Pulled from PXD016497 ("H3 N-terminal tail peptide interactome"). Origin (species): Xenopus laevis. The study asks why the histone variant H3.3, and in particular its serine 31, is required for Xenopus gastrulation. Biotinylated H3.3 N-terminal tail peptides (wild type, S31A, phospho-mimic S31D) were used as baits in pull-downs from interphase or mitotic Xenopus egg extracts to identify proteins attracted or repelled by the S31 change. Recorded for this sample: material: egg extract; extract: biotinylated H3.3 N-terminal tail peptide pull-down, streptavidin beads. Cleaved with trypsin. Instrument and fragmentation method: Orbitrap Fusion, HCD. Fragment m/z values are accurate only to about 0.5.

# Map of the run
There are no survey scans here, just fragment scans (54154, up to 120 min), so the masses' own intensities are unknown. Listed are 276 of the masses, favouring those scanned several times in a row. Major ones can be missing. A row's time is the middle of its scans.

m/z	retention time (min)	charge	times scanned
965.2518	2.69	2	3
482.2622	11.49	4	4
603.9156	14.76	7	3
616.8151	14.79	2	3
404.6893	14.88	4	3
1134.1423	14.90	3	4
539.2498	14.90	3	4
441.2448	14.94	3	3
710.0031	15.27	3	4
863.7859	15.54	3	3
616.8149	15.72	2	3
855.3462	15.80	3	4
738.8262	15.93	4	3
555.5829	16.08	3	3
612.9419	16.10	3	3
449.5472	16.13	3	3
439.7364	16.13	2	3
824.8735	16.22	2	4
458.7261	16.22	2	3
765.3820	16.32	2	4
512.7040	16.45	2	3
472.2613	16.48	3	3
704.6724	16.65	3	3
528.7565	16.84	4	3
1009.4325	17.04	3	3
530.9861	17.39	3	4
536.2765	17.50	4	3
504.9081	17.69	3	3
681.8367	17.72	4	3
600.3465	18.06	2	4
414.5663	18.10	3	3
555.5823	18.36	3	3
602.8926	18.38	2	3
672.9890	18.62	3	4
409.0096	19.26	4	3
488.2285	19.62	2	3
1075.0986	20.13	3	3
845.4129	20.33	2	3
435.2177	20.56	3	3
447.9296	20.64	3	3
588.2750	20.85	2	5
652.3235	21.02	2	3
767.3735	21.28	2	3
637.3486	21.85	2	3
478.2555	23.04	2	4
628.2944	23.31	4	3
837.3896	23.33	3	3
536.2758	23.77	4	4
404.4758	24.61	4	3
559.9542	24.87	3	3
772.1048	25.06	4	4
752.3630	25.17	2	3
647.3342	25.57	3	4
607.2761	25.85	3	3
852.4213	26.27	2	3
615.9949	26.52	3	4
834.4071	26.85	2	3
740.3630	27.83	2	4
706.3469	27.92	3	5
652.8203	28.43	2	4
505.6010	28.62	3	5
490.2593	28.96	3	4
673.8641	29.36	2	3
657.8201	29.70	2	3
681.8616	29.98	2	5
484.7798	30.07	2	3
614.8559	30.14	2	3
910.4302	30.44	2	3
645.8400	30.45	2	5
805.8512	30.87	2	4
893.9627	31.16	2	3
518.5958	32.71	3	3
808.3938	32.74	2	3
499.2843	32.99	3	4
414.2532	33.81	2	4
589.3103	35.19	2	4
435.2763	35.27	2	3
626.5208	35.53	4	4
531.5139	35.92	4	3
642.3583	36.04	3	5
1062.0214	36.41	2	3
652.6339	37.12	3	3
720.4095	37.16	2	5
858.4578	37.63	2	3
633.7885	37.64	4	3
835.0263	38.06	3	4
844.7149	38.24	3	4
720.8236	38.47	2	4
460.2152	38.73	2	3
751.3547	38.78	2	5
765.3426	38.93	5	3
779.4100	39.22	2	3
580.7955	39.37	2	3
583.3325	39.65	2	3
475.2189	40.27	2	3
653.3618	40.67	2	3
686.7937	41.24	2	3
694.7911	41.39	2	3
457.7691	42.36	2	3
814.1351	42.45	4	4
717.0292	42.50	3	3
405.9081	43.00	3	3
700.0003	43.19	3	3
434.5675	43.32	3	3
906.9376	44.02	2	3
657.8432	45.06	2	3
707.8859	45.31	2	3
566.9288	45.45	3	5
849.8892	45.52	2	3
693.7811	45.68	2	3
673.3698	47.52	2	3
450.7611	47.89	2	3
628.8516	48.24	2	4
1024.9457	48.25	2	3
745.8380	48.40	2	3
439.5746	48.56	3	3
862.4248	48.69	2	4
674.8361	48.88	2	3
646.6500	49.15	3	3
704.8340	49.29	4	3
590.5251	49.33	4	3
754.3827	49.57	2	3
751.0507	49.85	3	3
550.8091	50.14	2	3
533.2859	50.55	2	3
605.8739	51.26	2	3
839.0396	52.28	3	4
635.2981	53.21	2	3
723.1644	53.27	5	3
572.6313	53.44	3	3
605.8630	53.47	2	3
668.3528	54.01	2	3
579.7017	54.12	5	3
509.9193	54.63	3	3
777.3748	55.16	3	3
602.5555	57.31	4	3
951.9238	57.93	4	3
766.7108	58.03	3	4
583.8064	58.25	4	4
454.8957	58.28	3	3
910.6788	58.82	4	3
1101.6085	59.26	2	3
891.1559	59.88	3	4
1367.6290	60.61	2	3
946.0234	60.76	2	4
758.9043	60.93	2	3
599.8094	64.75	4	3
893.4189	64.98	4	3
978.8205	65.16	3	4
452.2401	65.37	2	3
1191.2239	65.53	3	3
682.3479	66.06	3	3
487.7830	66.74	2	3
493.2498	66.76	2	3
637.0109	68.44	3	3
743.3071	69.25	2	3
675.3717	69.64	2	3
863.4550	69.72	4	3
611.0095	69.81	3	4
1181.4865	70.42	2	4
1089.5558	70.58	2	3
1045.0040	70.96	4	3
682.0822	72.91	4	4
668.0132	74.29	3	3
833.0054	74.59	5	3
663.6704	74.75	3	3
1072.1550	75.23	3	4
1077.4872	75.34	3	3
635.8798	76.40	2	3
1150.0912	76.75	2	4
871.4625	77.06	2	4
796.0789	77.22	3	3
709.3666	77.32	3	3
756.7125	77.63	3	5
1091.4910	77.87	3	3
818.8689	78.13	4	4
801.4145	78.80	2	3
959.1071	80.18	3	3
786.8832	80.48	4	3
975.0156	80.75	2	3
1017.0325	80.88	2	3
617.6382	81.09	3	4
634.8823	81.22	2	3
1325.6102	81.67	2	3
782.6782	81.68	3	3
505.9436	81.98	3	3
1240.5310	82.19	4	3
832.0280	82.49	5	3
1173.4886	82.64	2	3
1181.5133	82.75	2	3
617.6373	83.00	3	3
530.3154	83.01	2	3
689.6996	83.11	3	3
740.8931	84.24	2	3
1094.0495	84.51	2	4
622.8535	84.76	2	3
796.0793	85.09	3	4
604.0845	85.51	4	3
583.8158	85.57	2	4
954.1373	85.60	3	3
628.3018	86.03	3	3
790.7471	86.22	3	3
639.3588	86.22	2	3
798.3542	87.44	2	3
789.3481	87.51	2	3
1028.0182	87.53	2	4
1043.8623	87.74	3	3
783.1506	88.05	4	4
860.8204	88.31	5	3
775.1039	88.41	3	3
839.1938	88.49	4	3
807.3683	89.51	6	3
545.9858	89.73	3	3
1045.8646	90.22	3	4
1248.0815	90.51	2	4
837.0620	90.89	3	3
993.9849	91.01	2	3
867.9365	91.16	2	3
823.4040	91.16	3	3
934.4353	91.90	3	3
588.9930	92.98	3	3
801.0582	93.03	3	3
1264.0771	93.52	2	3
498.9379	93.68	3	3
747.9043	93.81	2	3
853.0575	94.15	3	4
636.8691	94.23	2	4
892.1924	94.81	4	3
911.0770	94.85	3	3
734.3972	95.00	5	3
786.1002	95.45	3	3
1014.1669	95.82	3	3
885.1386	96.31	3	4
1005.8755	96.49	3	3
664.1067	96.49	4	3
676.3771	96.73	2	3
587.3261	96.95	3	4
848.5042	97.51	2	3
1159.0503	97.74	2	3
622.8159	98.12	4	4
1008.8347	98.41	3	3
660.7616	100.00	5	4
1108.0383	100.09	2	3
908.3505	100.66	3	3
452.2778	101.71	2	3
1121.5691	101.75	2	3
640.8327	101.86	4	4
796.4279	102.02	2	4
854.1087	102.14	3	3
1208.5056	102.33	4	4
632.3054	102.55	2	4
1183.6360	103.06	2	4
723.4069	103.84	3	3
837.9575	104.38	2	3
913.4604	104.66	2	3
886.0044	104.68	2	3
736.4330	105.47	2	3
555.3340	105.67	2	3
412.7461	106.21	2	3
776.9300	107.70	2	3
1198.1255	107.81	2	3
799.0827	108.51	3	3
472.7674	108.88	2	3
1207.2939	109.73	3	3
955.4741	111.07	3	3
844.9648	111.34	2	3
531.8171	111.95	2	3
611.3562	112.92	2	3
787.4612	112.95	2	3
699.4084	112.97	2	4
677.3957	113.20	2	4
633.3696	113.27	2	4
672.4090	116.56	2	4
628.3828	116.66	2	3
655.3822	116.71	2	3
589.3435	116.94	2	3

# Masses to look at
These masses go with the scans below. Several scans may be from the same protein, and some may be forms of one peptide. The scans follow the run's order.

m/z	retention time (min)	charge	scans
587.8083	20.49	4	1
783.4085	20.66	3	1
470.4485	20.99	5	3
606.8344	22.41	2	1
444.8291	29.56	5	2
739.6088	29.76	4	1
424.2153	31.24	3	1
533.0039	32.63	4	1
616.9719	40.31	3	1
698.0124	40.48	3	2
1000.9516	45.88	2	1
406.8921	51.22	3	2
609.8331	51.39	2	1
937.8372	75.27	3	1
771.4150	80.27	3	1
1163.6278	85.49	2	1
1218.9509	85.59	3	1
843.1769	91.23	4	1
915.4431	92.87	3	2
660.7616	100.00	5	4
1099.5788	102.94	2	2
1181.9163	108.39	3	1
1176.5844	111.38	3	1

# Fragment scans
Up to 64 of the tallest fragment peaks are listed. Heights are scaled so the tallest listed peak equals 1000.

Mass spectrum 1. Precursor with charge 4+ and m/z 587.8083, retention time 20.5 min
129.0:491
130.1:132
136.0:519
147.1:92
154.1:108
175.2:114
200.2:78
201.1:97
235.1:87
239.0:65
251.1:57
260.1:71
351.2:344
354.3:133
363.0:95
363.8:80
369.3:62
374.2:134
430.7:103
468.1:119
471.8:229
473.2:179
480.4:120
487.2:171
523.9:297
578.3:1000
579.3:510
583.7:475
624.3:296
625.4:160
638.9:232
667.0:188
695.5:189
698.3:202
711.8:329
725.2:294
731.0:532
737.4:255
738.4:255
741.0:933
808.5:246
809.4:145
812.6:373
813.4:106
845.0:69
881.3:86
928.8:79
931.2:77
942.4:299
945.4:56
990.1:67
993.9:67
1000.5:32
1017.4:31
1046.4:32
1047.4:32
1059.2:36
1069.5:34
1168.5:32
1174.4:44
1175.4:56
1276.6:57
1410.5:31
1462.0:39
Top candidate: KSGVTDHYALDDTHALHLARK 99%
Protein: Methylcrotonoyl-CoA carboxylase beta chain, mitochondrial (mccc2.S, A2VD97)
Identified fragments:
y20³⁺: 741.0
y13²⁺: 731.0
immonium Y: 136.0
y1-H2O: 129.0
y14²⁺: 812.6
y19³⁺: 711.8
b9-NH3: 942.4
y9²⁺: 523.9
y5: 624.3
b7: 725.2
y6: 737.4
y7: 808.5
y11²⁺: 638.9
y12²⁺: 695.5
b5: 473.2
y4: 487.2
y5+i: 625.4
y7+i: 809.4
y3: 374.2
b7-H2O²⁺ or b4-H2O: 354.3
b9²⁺: 480.4
b7²⁺: 363.0
y1: 147.1
y15²⁺: 881.3
y6²⁺: 369.3
y11: 1276.6
y8: 945.4
y9: 1046.4

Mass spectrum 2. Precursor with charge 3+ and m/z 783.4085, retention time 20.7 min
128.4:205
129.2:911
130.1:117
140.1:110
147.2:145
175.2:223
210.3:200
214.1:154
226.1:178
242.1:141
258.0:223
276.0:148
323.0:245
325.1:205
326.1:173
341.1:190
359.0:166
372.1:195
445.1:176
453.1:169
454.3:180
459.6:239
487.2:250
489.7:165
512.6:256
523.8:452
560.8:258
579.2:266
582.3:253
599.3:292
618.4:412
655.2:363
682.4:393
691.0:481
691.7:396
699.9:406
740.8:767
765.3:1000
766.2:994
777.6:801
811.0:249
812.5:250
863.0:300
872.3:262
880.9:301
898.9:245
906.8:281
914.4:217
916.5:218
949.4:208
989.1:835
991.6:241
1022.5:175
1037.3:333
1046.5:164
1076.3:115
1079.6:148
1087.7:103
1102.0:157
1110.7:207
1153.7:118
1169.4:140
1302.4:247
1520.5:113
The same neutral mass as scan 1, in a different charge state and at about the same time. Shared peaks include scan 1's y1, y4, y9, y9²⁺, y14²⁺, y15²⁺ and y20³⁺.
Top candidate: KSGVTDHYALDDTHALHLARK 90%
Protein: Methylcrotonoyl-CoA carboxylase beta chain, mitochondrial (mccc2.S, A2VD97)
Identified fragments:
y1-H2O: 129.2
y17²⁺: 989.1
prec-H2O³⁺: 777.6
y20³⁺: 740.8
y9²⁺: 523.8
y15²⁺: 880.9
b16²⁺: 863.0
y14²⁺: 812.5
y4: 487.2
b12: 1302.4
y20²⁺: 1110.7
b4: 372.1
b8²⁺ or a5: 445.1
y9: 1046.5
y1: 147.2

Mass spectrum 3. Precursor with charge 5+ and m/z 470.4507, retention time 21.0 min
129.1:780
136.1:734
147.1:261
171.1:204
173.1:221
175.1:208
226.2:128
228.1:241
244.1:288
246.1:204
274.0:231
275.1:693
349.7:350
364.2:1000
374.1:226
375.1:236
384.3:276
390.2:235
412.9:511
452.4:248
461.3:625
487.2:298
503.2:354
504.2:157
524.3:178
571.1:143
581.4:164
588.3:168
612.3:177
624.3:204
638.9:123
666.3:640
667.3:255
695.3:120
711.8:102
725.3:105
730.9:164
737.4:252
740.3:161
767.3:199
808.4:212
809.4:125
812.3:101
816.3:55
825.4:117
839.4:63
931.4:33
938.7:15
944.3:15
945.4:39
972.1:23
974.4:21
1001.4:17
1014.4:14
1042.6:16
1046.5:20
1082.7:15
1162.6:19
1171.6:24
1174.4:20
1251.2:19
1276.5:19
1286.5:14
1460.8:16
The same neutral mass as scan 1, in a different charge state and at about the same time. Shared peaks include that scan's y8, y9, y11, y11²⁺, y12²⁺, y13²⁺, y14²⁺ and y19³⁺.
Top candidate: KSGVTDHYALDDTHALHLARK 90%
Protein: Methylcrotonoyl-CoA carboxylase beta chain, mitochondrial (mccc2.S, A2VD97)
Identified fragments:
y1-H2O: 129.1
immonium Y: 136.1
y4: 487.2
y4²⁺: 244.1
y1: 147.1
y6: 737.4
y3: 374.1
y7: 808.4
y5: 624.3
b6: 588.3
y13²⁺: 730.9
y10²⁺: 581.4
b6-NH3: 571.1
y7+i: 809.4
y11²⁺: 638.9
y12²⁺: 695.3
b7: 725.3
y19³⁺: 711.8
y14²⁺: 812.3
y8: 945.4
y9: 1046.5
y11: 1276.5
y13: 1460.8

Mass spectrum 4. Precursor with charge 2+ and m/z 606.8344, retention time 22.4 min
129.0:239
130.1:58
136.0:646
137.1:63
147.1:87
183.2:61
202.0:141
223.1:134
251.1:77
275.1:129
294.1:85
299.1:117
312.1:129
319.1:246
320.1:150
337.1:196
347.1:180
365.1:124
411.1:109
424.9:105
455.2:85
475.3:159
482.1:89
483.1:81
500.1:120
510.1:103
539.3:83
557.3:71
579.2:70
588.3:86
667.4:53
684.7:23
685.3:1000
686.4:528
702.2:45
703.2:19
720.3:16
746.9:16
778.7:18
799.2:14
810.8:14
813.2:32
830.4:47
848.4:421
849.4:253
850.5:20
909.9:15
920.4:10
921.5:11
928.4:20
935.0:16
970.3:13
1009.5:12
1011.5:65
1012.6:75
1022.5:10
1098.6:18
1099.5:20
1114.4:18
Top candidate: GGSYYPITVKK 99%
Protein: Methylcrotonoyl-CoA carboxylase beta chain, mitochondrial (mccc2.S, A2VD97)
Identified fragments:
y6: 685.3
immonium Y: 136.0
y6+i: 686.4
y7: 848.4
y7+i: 849.4
y1-H2O: 129.0
a4: 337.1
b4-H2O: 347.1
y4: 475.3
b3: 202.0
y2: 275.1
b4: 365.1
a5: 500.1
y7²⁺: 424.9
b5-H2O: 510.1
y1: 147.1
y5: 588.3
y8: 1011.5
y6-H2O: 667.4
y7-H2O: 830.4
b9-H2O: 920.4

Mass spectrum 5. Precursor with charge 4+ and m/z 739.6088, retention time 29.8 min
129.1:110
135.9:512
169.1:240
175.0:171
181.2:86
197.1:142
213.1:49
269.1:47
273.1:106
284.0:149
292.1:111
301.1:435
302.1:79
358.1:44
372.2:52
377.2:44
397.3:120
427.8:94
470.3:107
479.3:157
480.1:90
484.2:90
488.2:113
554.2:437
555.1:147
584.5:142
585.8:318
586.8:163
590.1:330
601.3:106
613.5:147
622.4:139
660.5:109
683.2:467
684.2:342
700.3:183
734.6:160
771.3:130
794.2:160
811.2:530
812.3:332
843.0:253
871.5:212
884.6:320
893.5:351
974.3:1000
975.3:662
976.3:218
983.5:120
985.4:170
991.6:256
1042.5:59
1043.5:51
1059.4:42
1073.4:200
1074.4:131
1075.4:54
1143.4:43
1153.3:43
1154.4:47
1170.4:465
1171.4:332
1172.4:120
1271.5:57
Top candidate: YHGDKVATIGTKPDSNTPVYQESYER 99%
Protein: Methylcrotonoyl-CoA carboxylase beta chain, mitochondrial (mccc2.S, A2VD97)
Identified fragments:
y7: 974.3
y7+i: 975.3
y6: 811.2
immonium Y: 135.9
y5: 683.2
y9: 1170.4
y4: 554.2
b2: 301.1
b17²⁺: 893.5
y9+i: 1171.4
y6+i: 812.3
b24³⁺ or b17-H2O²⁺: 884.6
y9²⁺: 585.8
b19²⁺: 991.6
y14²⁺ or b16²⁺: 843.0
y8: 1073.4
b6: 700.3
y1: 175.0
b9: 985.4
y13²⁺ or y6-NH3: 794.2
y4+i: 555.1
y8+i: 1074.4
b7: 771.3
a2: 273.1
b5: 601.3
y10: 1271.5
b3: 358.1
y9-NH3: 1153.3
b11: 1143.4

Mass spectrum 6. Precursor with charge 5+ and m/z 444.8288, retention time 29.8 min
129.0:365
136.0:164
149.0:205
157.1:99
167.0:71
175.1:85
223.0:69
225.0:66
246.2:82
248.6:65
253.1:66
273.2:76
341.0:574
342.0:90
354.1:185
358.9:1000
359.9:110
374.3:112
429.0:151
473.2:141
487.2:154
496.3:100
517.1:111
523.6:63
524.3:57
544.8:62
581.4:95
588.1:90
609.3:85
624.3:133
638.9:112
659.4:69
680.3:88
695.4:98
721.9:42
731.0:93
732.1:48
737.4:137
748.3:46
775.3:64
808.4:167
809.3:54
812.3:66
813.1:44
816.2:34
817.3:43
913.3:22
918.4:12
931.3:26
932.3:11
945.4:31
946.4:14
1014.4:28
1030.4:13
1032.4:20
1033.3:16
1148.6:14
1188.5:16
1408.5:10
Compared with scan 2, the neutral mass is about 128.10 Da lighter. Shifted by that mass, divided by the ion's charge: scan 2's y4 to 358.9 (y3 here), y9 to 918.4 (y8 here), y14²⁺ to 748.3 (y13²⁺ here).
Top candidate: KSGVTDHYALDDTHALHLAR 99%
Protein: Methylcrotonoyl-CoA carboxylase beta chain, mitochondrial (mccc2.S, A2VD97)
Identified fragments:
y3: 358.9
y6²⁺ or y3-H2O: 341.0
b4-H2O: 354.1
y14-NH3²⁺ or y14-H2O²⁺: 808.4
immonium Y: 136.0
b5: 473.2
y9²⁺: 517.1
y3+i: 359.9
y4: 496.3
y1-H2O: 157.1
b6: 588.1
y6: 680.3
y5: 609.3
y1: 175.1
y2: 246.2
b3: 273.2
y4²⁺: 248.6
y14³⁺: 544.8
y13²⁺: 748.3
b19-H2O²⁺: 1014.4
y8: 918.4

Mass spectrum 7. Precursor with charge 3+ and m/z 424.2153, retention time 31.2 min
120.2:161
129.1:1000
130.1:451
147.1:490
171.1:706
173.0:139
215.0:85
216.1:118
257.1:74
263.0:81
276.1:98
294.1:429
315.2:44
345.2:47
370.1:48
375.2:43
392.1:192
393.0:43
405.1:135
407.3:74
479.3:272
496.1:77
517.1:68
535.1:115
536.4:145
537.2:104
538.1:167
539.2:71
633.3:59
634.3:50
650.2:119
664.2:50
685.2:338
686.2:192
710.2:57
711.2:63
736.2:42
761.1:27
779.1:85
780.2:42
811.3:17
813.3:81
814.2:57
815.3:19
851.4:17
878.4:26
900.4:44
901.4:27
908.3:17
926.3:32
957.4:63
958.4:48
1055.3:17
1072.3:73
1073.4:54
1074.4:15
Top candidate: VVDGSKFDEFK 99%
Protein: Methylcrotonoyl-CoA carboxylase beta chain, mitochondrial (mccc2.S, A2VD97)
Identified fragments:
y1-H2O: 129.1
a2: 171.1
y1: 147.1
y2: 294.1
y5: 685.2
y8²⁺: 479.3
y5+i: 686.2
y4: 538.1
y3-H2O: 405.1
y2-H2O: 276.1
y6: 813.3
y6²⁺: 407.3
y9: 1072.3
y4+i: 539.2
y8: 957.4
y9+i: 1073.4
y8+i: 958.4
y7: 900.4
y7+i: 901.4

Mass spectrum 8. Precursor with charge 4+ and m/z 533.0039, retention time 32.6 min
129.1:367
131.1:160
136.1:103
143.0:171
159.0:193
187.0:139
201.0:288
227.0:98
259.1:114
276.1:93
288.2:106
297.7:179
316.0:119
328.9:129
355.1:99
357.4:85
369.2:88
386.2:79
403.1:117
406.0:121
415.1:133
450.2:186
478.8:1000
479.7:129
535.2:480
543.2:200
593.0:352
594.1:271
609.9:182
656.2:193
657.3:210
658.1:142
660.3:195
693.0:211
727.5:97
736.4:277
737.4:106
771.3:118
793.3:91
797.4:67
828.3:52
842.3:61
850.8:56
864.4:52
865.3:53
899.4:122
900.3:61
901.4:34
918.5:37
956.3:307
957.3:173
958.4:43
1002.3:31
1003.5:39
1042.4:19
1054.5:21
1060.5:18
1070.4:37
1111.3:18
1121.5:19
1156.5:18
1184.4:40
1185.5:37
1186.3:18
Top candidate: AATGEEVSAEDLGGADLHCRK 99%
Protein: Methylcrotonoyl-CoA carboxylase beta chain, mitochondrial (mccc2.S, A2VD97)
Identified fragments:
y9²⁺: 478.8
y10²⁺: 535.2
y1-H2O: 129.1
y11²⁺: 593.0
y9: 956.3
y14²⁺: 736.4
y13²⁺: 693.0
y12²⁺: 657.3
y4: 543.2
y5: 656.2
y8²⁺: 450.2
y9+i: 957.3
b2: 143.0
y5²⁺: 328.9
y8: 899.4
y3: 406.0
y6: 771.3
y10³⁺: 357.4
y6²⁺: 386.2
y7: 842.3
y8+i: 900.3
y16²⁺: 850.8
y11: 1184.4
y11+i: 1185.5
b11-H2O: 1042.4

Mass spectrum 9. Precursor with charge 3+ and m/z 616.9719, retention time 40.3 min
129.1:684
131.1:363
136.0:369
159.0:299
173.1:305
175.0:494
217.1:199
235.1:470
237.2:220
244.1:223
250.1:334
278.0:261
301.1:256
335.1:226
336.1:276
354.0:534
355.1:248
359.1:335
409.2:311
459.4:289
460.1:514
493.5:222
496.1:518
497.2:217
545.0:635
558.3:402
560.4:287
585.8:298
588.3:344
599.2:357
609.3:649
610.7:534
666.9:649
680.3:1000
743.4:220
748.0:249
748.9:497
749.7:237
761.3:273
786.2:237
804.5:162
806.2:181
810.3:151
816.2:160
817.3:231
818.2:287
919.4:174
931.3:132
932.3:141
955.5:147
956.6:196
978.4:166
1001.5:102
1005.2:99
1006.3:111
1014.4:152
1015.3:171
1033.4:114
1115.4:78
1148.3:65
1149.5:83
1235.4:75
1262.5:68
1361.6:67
Relative to scan 6, the neutral mass is about 371.21 Da lighter. Shared peaks include that scan's y1, y3, y4, y5, y6 and y14³⁺. Moved by the same mass: scan 6's b6 to 217.1 (b2 here).
Top candidate: TDHYALDDTHALHLAR 99%
Protein: Methylcrotonoyl-CoA carboxylase beta chain, mitochondrial (mccc2.S, A2VD97)
Identified fragments:
y6: 680.3
y5: 609.3
y12²⁺: 666.9
y14³⁺: 545.0
b3: 354.0
y4: 496.1
y8²⁺: 460.1
y13²⁺: 748.9
y1: 175.0
immonium Y: 136.0
y3: 359.1
y7²⁺ or b7²⁺: 409.2
b3-H2O: 336.1
y7 or y14²⁺: 817.3
y4+i: 497.2
b2: 217.1
b7: 816.2
b8: 931.3
y9: 1033.4
y10: 1148.3

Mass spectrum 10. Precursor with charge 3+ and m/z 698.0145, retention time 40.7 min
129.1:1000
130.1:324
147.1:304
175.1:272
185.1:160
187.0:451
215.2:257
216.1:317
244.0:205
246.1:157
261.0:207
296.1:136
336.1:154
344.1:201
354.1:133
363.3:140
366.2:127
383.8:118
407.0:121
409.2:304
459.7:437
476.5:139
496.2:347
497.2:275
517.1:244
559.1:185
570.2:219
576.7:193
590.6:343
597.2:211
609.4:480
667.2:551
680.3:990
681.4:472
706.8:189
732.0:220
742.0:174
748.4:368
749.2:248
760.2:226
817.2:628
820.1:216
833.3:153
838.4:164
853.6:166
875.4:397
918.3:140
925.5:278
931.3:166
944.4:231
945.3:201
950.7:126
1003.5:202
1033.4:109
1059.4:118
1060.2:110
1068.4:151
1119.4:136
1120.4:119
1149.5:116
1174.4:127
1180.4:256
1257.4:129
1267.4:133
Compared with scan 6, the neutral mass is about 128.09 Da lighter. Shared peaks include that scan's y1, y2, y4, y5, y6, y9²⁺ and y13²⁺.
Top candidate: SGVTDHYALDDTHALHLAR 99%
Protein: Methylcrotonoyl-CoA carboxylase beta chain, mitochondrial (mccc2.S, A2VD97)
Identified fragments:
y6: 680.3
y14²⁺: 817.2
y12²⁺: 667.2
y5: 609.4
y6+i: 681.4
y8²⁺: 459.7
y13²⁺: 748.4
y4: 496.2
a3: 216.1
y7²⁺: 409.2
y1: 175.1
y9²⁺: 517.1
b9: 944.4
b7: 760.2
b6: 597.2
b3: 244.0
b13²⁺: 706.8
y2: 246.1
b12-H2O: 1257.4
b11: 1174.4
b10: 1059.4
y10³⁺: 383.8
y9: 1033.4

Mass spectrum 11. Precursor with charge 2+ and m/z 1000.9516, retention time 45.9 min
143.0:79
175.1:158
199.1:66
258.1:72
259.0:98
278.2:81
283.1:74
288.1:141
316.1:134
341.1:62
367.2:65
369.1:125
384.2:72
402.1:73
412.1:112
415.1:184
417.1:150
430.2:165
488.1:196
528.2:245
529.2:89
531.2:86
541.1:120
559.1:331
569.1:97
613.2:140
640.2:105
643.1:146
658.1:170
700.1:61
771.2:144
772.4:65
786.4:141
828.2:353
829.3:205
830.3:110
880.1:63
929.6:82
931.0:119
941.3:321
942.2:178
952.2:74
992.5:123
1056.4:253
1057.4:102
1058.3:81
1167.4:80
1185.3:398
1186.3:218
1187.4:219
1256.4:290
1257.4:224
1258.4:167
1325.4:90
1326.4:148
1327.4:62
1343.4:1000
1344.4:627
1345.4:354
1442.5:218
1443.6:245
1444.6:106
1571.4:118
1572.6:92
Relative to scan 8, this peptide measures about 128.10 Da lighter. The peaks in common include scan 8's b2. Shifted by that mass: scan 8's y3 to 278.2 (y2 here), y4 to 415.1 (y3 here), y5 to 528.2 (y4 here), y6 to 643.1 (y5 here), y8 to 771.2 (y7 here).
Top candidate: AATGEEVSAEDLGGADLHCR 99%
Protein: Methylcrotonoyl-CoA carboxylase beta chain, mitochondrial (mccc2.S, A2VD97)
Identified fragments:
y13: 1343.4
y13+i: 1344.4
y11: 1185.3
y8: 828.2
b6: 559.1
y9: 941.3
y12: 1256.4
y10: 1056.4
y14+i: 1443.6
y4: 528.2
y12+i: 1257.4
y14: 1442.5
y11+i: 1186.3
y8+i: 829.3
y3: 415.1
y9+i: 942.2
b7: 658.1
b5: 430.2
y1: 175.1
y13-NH3: 1326.4
y5: 643.1
y7: 771.2
y15²⁺: 786.4
b6-H2O: 541.1
y15: 1571.4
b5-H2O: 412.1
b7-H2O: 640.2
y10+i: 1057.4
y15+i: 1572.6
y4+i: 529.2
a6: 531.2
y2: 278.2
y11-H2O: 1167.4
b2: 143.0
b4-H2O: 283.1
a5: 402.1
y13-NH3+i: 1327.4

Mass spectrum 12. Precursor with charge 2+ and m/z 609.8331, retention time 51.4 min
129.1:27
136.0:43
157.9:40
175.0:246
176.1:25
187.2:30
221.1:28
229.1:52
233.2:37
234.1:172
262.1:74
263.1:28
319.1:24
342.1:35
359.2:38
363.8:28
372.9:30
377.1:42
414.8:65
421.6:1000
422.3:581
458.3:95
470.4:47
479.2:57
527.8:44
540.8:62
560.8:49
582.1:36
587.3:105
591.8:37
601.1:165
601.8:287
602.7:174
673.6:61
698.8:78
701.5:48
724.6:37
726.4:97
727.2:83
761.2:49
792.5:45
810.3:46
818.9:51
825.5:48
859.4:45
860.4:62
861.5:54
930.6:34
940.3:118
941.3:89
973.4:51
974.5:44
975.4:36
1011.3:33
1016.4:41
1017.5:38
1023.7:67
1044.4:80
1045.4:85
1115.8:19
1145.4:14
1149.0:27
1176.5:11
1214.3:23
Top candidate: NFDVREVIAR 99%
Protein: Methylcrotonoyl-CoA carboxylase beta chain, mitochondrial (mccc2.S, A2VD97)
Identified fragments:
y7²⁺: 421.6
prec-NH3²⁺: 601.8
y1: 175.0
a2: 234.1
y5: 587.3
y6-NH3: 726.4
y4: 458.3
b9: 1044.4
b2: 262.1
b7: 860.4
y2-NH3: 229.1
b8: 973.4
b6: 761.2
y7-NH3: 825.5
b3: 377.1
y1-NH3: 157.9
y3-NH3: 342.1

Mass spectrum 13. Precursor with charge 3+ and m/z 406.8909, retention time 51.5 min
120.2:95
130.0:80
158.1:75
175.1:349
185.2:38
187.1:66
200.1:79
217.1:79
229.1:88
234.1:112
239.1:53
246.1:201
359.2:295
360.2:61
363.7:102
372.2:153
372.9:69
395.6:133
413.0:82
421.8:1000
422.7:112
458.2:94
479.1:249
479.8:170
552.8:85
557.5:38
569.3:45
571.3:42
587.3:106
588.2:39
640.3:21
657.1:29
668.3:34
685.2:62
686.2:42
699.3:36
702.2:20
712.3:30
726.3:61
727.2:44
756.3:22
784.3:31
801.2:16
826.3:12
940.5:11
Same neutral mass as scan 12, in a different charge state and at about the same time. Shared peaks include scan 12's y1, y4, y5 and y7²⁺.
Top candidate: NFDVREVIAR 99%
Protein: Methylcrotonoyl-CoA carboxylase beta chain, mitochondrial (mccc2.S, A2VD97)
Identified fragments:
y7²⁺: 421.8
y1: 175.1
y3: 359.2
y8²⁺: 479.1
y2: 246.1
y6²⁺ or b6-H2O²⁺: 372.2
a2: 234.1
y5: 587.3
y6-NH3²⁺ or y6-H2O²⁺: 363.7
immonium F: 120.2
y4: 458.2
y2-NH3: 229.1
y9²⁺: 552.8
y1-NH3: 158.1
y5-H2O: 569.3
y5+i: 588.2

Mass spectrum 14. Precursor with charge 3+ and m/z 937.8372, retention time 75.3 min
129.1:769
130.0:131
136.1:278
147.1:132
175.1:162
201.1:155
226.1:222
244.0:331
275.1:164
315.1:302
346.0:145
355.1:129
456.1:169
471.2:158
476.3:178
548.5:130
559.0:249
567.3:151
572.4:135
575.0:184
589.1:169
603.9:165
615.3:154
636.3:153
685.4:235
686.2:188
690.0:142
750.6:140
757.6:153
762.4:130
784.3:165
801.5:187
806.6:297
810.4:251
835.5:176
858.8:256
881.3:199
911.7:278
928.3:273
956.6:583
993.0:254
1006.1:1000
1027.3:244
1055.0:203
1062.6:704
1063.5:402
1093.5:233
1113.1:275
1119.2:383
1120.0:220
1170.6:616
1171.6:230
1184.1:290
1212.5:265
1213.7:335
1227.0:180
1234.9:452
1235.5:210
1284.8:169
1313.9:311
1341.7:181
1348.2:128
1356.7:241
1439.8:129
Relative to scan 4, this peptide measures about 1598.84 Da heavier. Recurring here: scan 4's y1, y2 and y6.
Top candidate: VSGVECLIVANDATVKGGSYYPITVKK 99%
Protein: Methylcrotonoyl-CoA carboxylase beta chain, mitochondrial (mccc2.S, A2VD97)
Identified fragments:
y19²⁺: 1006.1
y1-H2O: 129.1
y20²⁺: 1062.6
y22²⁺: 1170.6
y18²⁺: 956.6
y23²⁺: 1234.9
y21²⁺: 1119.2
b3: 244.0
y15²⁺: 806.6
immonium Y: 136.1
y11: 1212.5
y26²⁺: 1356.7
y6: 685.4
b3-H2O: 226.1
b8: 801.5
y24²⁺: 1284.8
y2: 275.1
b13²⁺: 636.3
y1: 147.1
y13: 1439.8

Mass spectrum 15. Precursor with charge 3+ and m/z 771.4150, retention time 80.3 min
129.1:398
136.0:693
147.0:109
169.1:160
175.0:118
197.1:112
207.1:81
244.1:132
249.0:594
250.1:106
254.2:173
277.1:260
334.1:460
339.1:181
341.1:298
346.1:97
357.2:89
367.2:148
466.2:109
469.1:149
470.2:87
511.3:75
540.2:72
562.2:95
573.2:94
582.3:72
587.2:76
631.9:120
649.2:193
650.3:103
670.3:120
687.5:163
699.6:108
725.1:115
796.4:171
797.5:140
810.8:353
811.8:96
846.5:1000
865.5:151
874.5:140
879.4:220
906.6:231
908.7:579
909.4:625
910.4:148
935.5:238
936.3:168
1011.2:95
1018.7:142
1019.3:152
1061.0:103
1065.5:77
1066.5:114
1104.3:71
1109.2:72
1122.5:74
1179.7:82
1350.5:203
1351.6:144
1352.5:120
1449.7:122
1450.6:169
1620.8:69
Top candidate: IYGYPVGIVGNNGVLFSESAKK 99%
Protein: Methylcrotonoyl-CoA carboxylase beta chain, mitochondrial (mccc2.S, A2VD97)
Identified fragments:
immonium Y: 136.0
y8: 909.4
a2: 249.0
y18²⁺: 908.7
b3: 334.1
y16²⁺: 810.8
b2: 277.1
y13: 1350.5
y6: 649.2
y7: 796.4
b20²⁺ or b10: 1019.3
a4: 469.1
y8+i: 910.4
y13+i: 1351.6
y20²⁺: 1018.7
y14: 1449.7
y1: 147.0
y6+i: 650.3
y3: 346.1
y5: 562.2
y10: 1065.5

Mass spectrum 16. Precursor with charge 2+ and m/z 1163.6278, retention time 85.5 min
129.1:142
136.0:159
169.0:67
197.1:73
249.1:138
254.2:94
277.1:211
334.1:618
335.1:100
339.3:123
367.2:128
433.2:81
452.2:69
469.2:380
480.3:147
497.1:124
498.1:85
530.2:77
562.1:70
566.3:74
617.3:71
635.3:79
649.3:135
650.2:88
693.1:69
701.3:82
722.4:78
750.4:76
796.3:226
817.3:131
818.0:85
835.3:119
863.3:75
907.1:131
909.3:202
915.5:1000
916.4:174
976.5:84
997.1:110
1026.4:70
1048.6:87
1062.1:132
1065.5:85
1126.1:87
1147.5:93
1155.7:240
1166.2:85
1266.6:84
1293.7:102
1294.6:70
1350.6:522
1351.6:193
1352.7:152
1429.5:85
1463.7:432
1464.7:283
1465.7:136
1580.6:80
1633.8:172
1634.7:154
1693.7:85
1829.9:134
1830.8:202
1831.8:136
Top candidate: IYGYPVGIIGNNGVLFSESAKK 99%
Protein: a variant or close relative of Methylcrotonoyl-CoA carboxylase beta chain, mitochondrial (mccc2.S, A2VD97)
Identified fragments:
y18²⁺: 915.5
b3: 334.1
y13: 1350.6
y14: 1463.7
a4: 469.2
y14+i: 1464.7
y7: 796.3
b2: 277.1
y8: 909.3
y13+i: 1351.6
y16: 1633.8
immonium Y: 136.0
y16+i: 1634.7
y1-H2O: 129.1
a2: 249.1
y6: 649.3
y18: 1829.9
y16²⁺: 817.3
b4: 497.1
a8: 835.3
y19²⁺: 997.1
y12: 1293.7
b11: 1147.5
y10: 1065.5
b9: 976.5
y4: 433.2
a7: 722.4
b7: 750.4
b8: 863.3
a5: 566.3
y12+i: 1294.6
y5: 562.1
b6: 693.1

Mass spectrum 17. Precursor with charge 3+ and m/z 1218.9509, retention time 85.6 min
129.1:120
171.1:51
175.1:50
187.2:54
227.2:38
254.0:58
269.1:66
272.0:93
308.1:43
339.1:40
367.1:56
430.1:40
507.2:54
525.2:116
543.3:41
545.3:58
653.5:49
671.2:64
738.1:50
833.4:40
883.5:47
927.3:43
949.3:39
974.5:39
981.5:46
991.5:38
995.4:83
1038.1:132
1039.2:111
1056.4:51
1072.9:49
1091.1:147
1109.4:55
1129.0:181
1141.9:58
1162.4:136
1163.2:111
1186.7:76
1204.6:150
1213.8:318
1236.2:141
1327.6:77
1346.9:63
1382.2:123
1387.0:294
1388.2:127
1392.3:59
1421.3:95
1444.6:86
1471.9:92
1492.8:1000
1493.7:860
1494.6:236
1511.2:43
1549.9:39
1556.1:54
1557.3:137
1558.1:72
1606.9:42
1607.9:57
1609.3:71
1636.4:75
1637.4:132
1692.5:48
Top candidate: VATIGTKPDSNTPVYQESYERMEALVTELKER 90%
Protein: Methylcrotonoyl-CoA carboxylase beta chain, mitochondrial (mccc2.S, A2VD97)
Identified fragments:
y25²⁺: 1492.8
y23²⁺: 1387.0
b20²⁺ or y28³⁺: 1091.1
y30³⁺: 1162.4
b25-H2O²⁺: 1382.2
b6-H2O: 525.2
b3: 272.0
y24²⁺: 1444.6
b3-H2O: 254.0
y4: 545.3
b4-H2O: 367.1
b28²⁺: 1556.1
b2: 171.1
y1: 175.1
y12²⁺: 738.1
b7-H2O: 653.5
y29²⁺: 1692.5
b9: 883.5
b6: 543.3

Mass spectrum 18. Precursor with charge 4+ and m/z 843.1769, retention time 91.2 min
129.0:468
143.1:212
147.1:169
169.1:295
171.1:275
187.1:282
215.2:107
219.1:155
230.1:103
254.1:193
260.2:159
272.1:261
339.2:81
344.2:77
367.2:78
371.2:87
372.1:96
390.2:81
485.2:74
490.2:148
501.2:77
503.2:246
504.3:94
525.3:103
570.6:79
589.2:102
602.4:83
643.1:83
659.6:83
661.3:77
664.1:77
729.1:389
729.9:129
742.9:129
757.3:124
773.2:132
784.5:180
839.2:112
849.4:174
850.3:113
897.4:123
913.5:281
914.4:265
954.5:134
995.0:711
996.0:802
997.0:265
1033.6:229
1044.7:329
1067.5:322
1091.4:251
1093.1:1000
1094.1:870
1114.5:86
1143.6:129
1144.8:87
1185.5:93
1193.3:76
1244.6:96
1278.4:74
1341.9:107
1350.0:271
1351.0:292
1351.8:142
Compared with scan 17, the neutral mass is about 285.15 Da lighter. The peaks in common include that scan's b2 and b3. Shifted by that mass, divided by the ion's charge: that scan's y4 to 260.2 (y2 here), y23²⁺ to 1244.6 (y21²⁺ here), y25²⁺ to 1350.0 (y23²⁺ here).
Top candidate: VATIGTKPDSNTPVYQESYERMEALVTELK 99%
Protein: Methylcrotonoyl-CoA carboxylase beta chain, mitochondrial (mccc2.S, A2VD97)
Identified fragments:
y18²⁺: 1093.1
y26³⁺: 996.0
y16²⁺: 995.0
y1-H2O: 129.0
y18³⁺: 729.1
y17²⁺: 1044.7
y28³⁺ or b11-NH3: 1067.5
y15²⁺: 913.5
b2: 171.1
y23²⁺: 1350.0
b3: 272.1
y9: 1033.6
a2: 143.1
b3-H2O: 254.1
y1: 147.1
y2: 260.2
y4: 490.2
b15²⁺: 773.2
y19²⁺: 1143.6
b6-H2O: 525.3
y5: 589.2
y21²⁺: 1244.6
b12: 1185.5
y3-H2O: 371.2
b4-H2O: 367.2
y16³⁺: 664.1

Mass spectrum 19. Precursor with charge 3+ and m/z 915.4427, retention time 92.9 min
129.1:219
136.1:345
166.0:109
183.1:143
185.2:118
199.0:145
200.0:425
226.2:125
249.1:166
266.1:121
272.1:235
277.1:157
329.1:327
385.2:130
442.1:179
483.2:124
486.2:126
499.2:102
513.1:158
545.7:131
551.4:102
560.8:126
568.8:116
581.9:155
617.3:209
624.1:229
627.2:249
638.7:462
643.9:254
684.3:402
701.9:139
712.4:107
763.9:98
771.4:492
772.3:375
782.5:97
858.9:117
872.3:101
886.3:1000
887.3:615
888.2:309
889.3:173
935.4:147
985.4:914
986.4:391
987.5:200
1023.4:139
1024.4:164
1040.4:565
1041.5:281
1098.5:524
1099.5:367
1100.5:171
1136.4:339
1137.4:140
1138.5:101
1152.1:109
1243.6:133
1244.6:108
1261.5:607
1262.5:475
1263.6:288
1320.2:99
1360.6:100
Top candidate: AQEIAMQNHLPC(+47.98)VYLVDSGGANLPR 90%
Protein: Methylcrotonoyl-CoA carboxylase beta chain, mitochondrial (mccc2.S, A2VD97)
Identified fragments:
y9 or b8: 886.3
y10: 985.4
y12: 1261.5
y11: 1098.5
y8: 771.4
y12+i: 1262.5
b2: 200.0
y7: 684.3
y10+i: 986.4
y11+i: 1099.5
immonium Y: 136.1
b10: 1136.4
b3: 329.1
b6-NH3 or y6: 627.2
y2: 272.1
b11²⁺: 617.3
b4: 442.1
b5: 513.1
b10+i: 1137.4
b9: 1023.4
y12-H2O: 1243.6
y3: 385.2
b10²⁺: 568.8
y21²⁺: 1152.1
y12-H2O+i: 1244.6
y4: 499.2
y13: 1360.6

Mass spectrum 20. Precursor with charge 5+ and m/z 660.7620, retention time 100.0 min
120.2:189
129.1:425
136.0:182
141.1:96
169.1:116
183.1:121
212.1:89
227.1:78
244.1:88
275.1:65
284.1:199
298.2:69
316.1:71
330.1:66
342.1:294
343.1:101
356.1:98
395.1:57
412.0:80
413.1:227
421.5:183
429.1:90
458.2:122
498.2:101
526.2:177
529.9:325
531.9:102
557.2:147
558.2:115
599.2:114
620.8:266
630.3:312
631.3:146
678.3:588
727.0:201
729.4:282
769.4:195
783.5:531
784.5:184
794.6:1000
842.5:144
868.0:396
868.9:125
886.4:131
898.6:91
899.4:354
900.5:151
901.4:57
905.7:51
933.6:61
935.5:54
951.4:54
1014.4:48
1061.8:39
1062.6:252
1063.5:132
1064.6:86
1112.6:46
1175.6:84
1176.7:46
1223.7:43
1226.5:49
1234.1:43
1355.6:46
Top candidate: KTLDVTVEKPEDPLFPADELYGIVGANLKK 99%
Protein: Methylcrotonoyl-CoA carboxylase beta chain, mitochondrial (mccc2.S, A2VD97)
Identified fragments:
y15²⁺: 794.6
b12²⁺: 678.3
b14²⁺: 783.5
y1-H2O: 129.1
y16²⁺: 868.0
y9: 899.4
y15³⁺: 529.9
y6: 630.3
y7: 729.4
b11²⁺: 620.8
y10: 1062.6
b13²⁺: 727.0
immonium Y: 136.0
y9+i: 900.5
b5: 557.2
y6+i: 631.3
y8: 842.5
y10+i: 1063.5
b8: 886.4
b4: 458.2
y10²⁺: 531.9
b2-H2O: 212.1
y11: 1175.6
y6²⁺: 316.1
b6²⁺: 330.1
y2: 275.1
b16²⁺: 905.7
b9: 1014.4
y11+i: 1176.7
b12: 1355.6
b11-NH3: 1223.7

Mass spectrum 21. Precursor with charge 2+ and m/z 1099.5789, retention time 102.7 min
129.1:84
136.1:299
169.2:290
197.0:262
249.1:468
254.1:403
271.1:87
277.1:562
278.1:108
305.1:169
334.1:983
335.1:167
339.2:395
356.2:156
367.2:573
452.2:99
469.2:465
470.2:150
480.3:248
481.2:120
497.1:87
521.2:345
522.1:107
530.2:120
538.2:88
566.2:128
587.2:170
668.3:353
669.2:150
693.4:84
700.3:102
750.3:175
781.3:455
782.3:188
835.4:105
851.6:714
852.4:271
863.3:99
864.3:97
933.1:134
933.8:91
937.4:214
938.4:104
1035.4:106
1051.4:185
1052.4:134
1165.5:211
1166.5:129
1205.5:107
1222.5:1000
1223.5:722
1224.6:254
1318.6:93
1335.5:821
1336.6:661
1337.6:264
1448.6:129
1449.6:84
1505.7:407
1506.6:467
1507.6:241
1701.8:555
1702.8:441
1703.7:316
Compared with scan 16, this peptide measures about 128.10 Da lighter. Recurring here: that scan's b2, b3, b4, b6, b7 and b8. Shifted by that mass: scan 16's y4 to 305.1 (y3 here), y6 to 521.2 (y5 here), y7 to 668.3 (y6 here), y8 to 781.3 (y7 here), y10 to 937.4 (y9 here).
Top candidate: IYGYPVGIIGNNGVLFSESAK 99%
Protein: a variant or close relative of Methylcrotonoyl-CoA carboxylase beta chain, mitochondrial (mccc2.S, A2VD97)
Identified fragments:
y12: 1222.5
b3: 334.1
y13: 1335.5
y12+i: 1223.5
y17²⁺: 851.6
y13+i: 1336.6
b2: 277.1
y17: 1701.8
a2: 249.1
y15+i: 1506.6
a4: 469.2
y7: 781.3
y17+i: 1702.8
y15: 1505.7
y6: 668.3
y5: 521.2
immonium Y: 136.1
y9: 937.4
y11: 1165.5
y7+i: 782.3
y10: 1051.4
b7: 750.3
y3: 305.1
y6+i: 669.2
y18²⁺: 933.1
y10+i: 1052.4
y14: 1448.6
y11+i: 1166.5
a5: 566.2
y12-NH3: 1205.5
y5+i: 522.1
a8: 835.4
y9+i: 938.4
b8: 863.3
b13: 1318.6
b4: 497.1
y14+i: 1449.6
y1-H2O: 129.1
b6: 693.4

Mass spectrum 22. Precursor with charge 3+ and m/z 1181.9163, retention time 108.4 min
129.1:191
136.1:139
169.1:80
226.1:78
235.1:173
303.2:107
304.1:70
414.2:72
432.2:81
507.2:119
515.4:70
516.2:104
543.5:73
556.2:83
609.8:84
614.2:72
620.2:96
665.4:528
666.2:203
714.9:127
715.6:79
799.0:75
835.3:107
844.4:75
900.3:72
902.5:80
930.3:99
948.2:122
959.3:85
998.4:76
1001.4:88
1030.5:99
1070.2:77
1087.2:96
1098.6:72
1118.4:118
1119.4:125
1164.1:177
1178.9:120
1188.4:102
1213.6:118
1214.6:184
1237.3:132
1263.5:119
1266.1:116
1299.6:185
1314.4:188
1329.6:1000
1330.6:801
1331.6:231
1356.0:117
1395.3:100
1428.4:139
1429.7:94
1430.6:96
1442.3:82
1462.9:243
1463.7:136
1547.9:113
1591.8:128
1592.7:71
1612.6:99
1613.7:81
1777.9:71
Top candidate: M(+15.99)SSQGISQIAVVMGSCTAGGAYVPAMADESIIVRK 99%
Protein: Methylcrotonoyl-CoA carboxylase beta chain, mitochondrial (mccc2.S, A2VD97)
Identified fragments:
y12: 1329.6
y12+i: 1330.6
y12²⁺: 665.4
y29²⁺: 1462.9
y1-H2O: 129.1
y11-H2O: 1214.6
y23²⁺: 1164.1
b2: 235.1
immonium Y: 136.1
y14: 1591.8
y13²⁺: 714.9
b9: 948.2
b5: 507.2
y25²⁺: 1263.5
y24²⁺: 1213.6
b11: 1118.4
y31²⁺: 1547.9
b8: 835.3
y2: 303.2
y9: 1030.5
b9-H2O: 930.3
b6: 620.2
b10-H2O: 1001.4
y8: 959.3
b4-H2O: 432.2
y6: 715.6
y21²⁺: 1070.2
y7: 844.4
y22²⁺: 1098.6
y14+i: 1592.7
y4: 515.4

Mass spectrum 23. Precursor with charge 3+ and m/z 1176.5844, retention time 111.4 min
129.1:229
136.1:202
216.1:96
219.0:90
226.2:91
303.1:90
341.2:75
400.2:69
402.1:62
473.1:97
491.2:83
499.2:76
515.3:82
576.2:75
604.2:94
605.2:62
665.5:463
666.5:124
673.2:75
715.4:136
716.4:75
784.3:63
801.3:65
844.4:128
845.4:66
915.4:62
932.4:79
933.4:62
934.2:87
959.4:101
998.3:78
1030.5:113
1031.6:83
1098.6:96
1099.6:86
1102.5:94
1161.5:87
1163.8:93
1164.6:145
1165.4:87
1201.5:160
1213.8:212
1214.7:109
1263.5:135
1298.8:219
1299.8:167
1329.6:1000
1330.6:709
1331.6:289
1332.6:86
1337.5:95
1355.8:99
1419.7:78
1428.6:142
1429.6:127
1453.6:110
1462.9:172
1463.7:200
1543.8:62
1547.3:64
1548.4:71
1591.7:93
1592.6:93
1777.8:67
Compared with scan 22, this peptide measures about 16.00 Da lighter. Shared peaks include scan 22's y9, y12, y12²⁺, y14, y22²⁺, y24²⁺, y25²⁺ and y29²⁺. Shifted by that mass: scan 22's b2 to 219.0, b5 to 491.2, b6 to 604.2, b9 to 932.4, b11 to 1102.5.
Top candidate: MSSQGISQIAVVMGSCTAGGAYVPAMADESIIVRK 99%
Protein: Methylcrotonoyl-CoA carboxylase beta chain, mitochondrial (mccc2.S, A2VD97)
Identified fragments:
y12: 1329.6
y12+i: 1330.6
y12²⁺: 665.5
y1-H2O: 129.1
y26²⁺: 1298.8
y24²⁺: 1213.8
immonium Y: 136.1
y29²⁺: 1462.9
b12: 1201.5
y13: 1428.6
y6: 715.4
y25²⁺: 1263.5
y7: 844.4
y13+i: 1429.6
y9: 1030.5
y29-H2O²⁺: 1453.6
y8: 959.4
b5-H2O: 473.1
y22²⁺: 1098.6
b6: 604.2
b11: 1102.5
y14+i: 1592.6
y14: 1591.7
b2: 219.0
y2: 303.1
y10: 1161.5
y9+i: 1031.6
b5: 491.2
y4: 515.3
b9: 932.4
y28²⁺: 1419.7
y6+i: 716.4
a6: 576.2
b7-H2O: 673.2
y7+i: 845.4
b8-H2O: 801.3
y3: 402.1

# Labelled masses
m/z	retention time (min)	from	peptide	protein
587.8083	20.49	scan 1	KSGVTDHYALDDTHALHLARK	mccc2.S
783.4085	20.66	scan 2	KSGVTDHYALDDTHALHLARK	mccc2.S
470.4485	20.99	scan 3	KSGVTDHYALDDTHALHLARK	mccc2.S
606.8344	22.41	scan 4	GGSYYPITVKK	mccc2.S
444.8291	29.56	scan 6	KSGVTDHYALDDTHALHLAR	mccc2.S
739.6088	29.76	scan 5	YHGDKVATIGTKPDSNTPVYQESYER	mccc2.S
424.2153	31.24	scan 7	VVDGSKFDEFK	mccc2.S
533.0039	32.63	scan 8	AATGEEVSAEDLGGADLHCRK	mccc2.S
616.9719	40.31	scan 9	TDHYALDDTHALHLAR	mccc2.S
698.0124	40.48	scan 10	SGVTDHYALDDTHALHLAR	mccc2.S
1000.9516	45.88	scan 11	AATGEEVSAEDLGGADLHCR	mccc2.S
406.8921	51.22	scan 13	NFDVREVIAR	mccc2.S
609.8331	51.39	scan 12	NFDVREVIAR	mccc2.S
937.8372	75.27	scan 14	VSGVECLIVANDATVKGGSYYPITVKK	mccc2.S
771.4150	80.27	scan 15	IYGYPVGIVGNNGVLFSESAKK	mccc2.S
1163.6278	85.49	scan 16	IYGYPVGIIGNNGVLFSESAKK	a variant or close relative of mccc2.S
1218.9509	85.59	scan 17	VATIGTKPDSNTPVYQESYERMEALVTELKER	mccc2.S
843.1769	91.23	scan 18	VATIGTKPDSNTPVYQESYERMEALVTELK	mccc2.S
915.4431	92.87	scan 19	AQEIAMQNHLPC(+47.98)VYLVDSGGANLPR	mccc2.S
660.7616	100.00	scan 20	KTLDVTVEKPEDPLFPADELYGIVGANLKK	mccc2.S
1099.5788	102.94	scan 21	IYGYPVGIIGNNGVLFSESAK	a variant or close relative of mccc2.S
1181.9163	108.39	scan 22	M(+15.99)SSQGISQIAVVMGSCTAGGAYVPAMADESIIVRK	mccc2.S
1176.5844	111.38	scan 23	MSSQGISQIAVVMGSCTAGGAYVPAMADESIIVRK	mccc2.S

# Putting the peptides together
- Scans 1, 2, 3, 4, 5, 6, 7, 8, 9, 10, 11, 12, 13, 14, 15, 16, 17, 18, 19, 20, 21, 22 and 23: 19 peptides of Methylcrotonoyl-CoA carboxylase beta chain, mitochondrial (mccc2.S, A2VD97) or of its close relatives.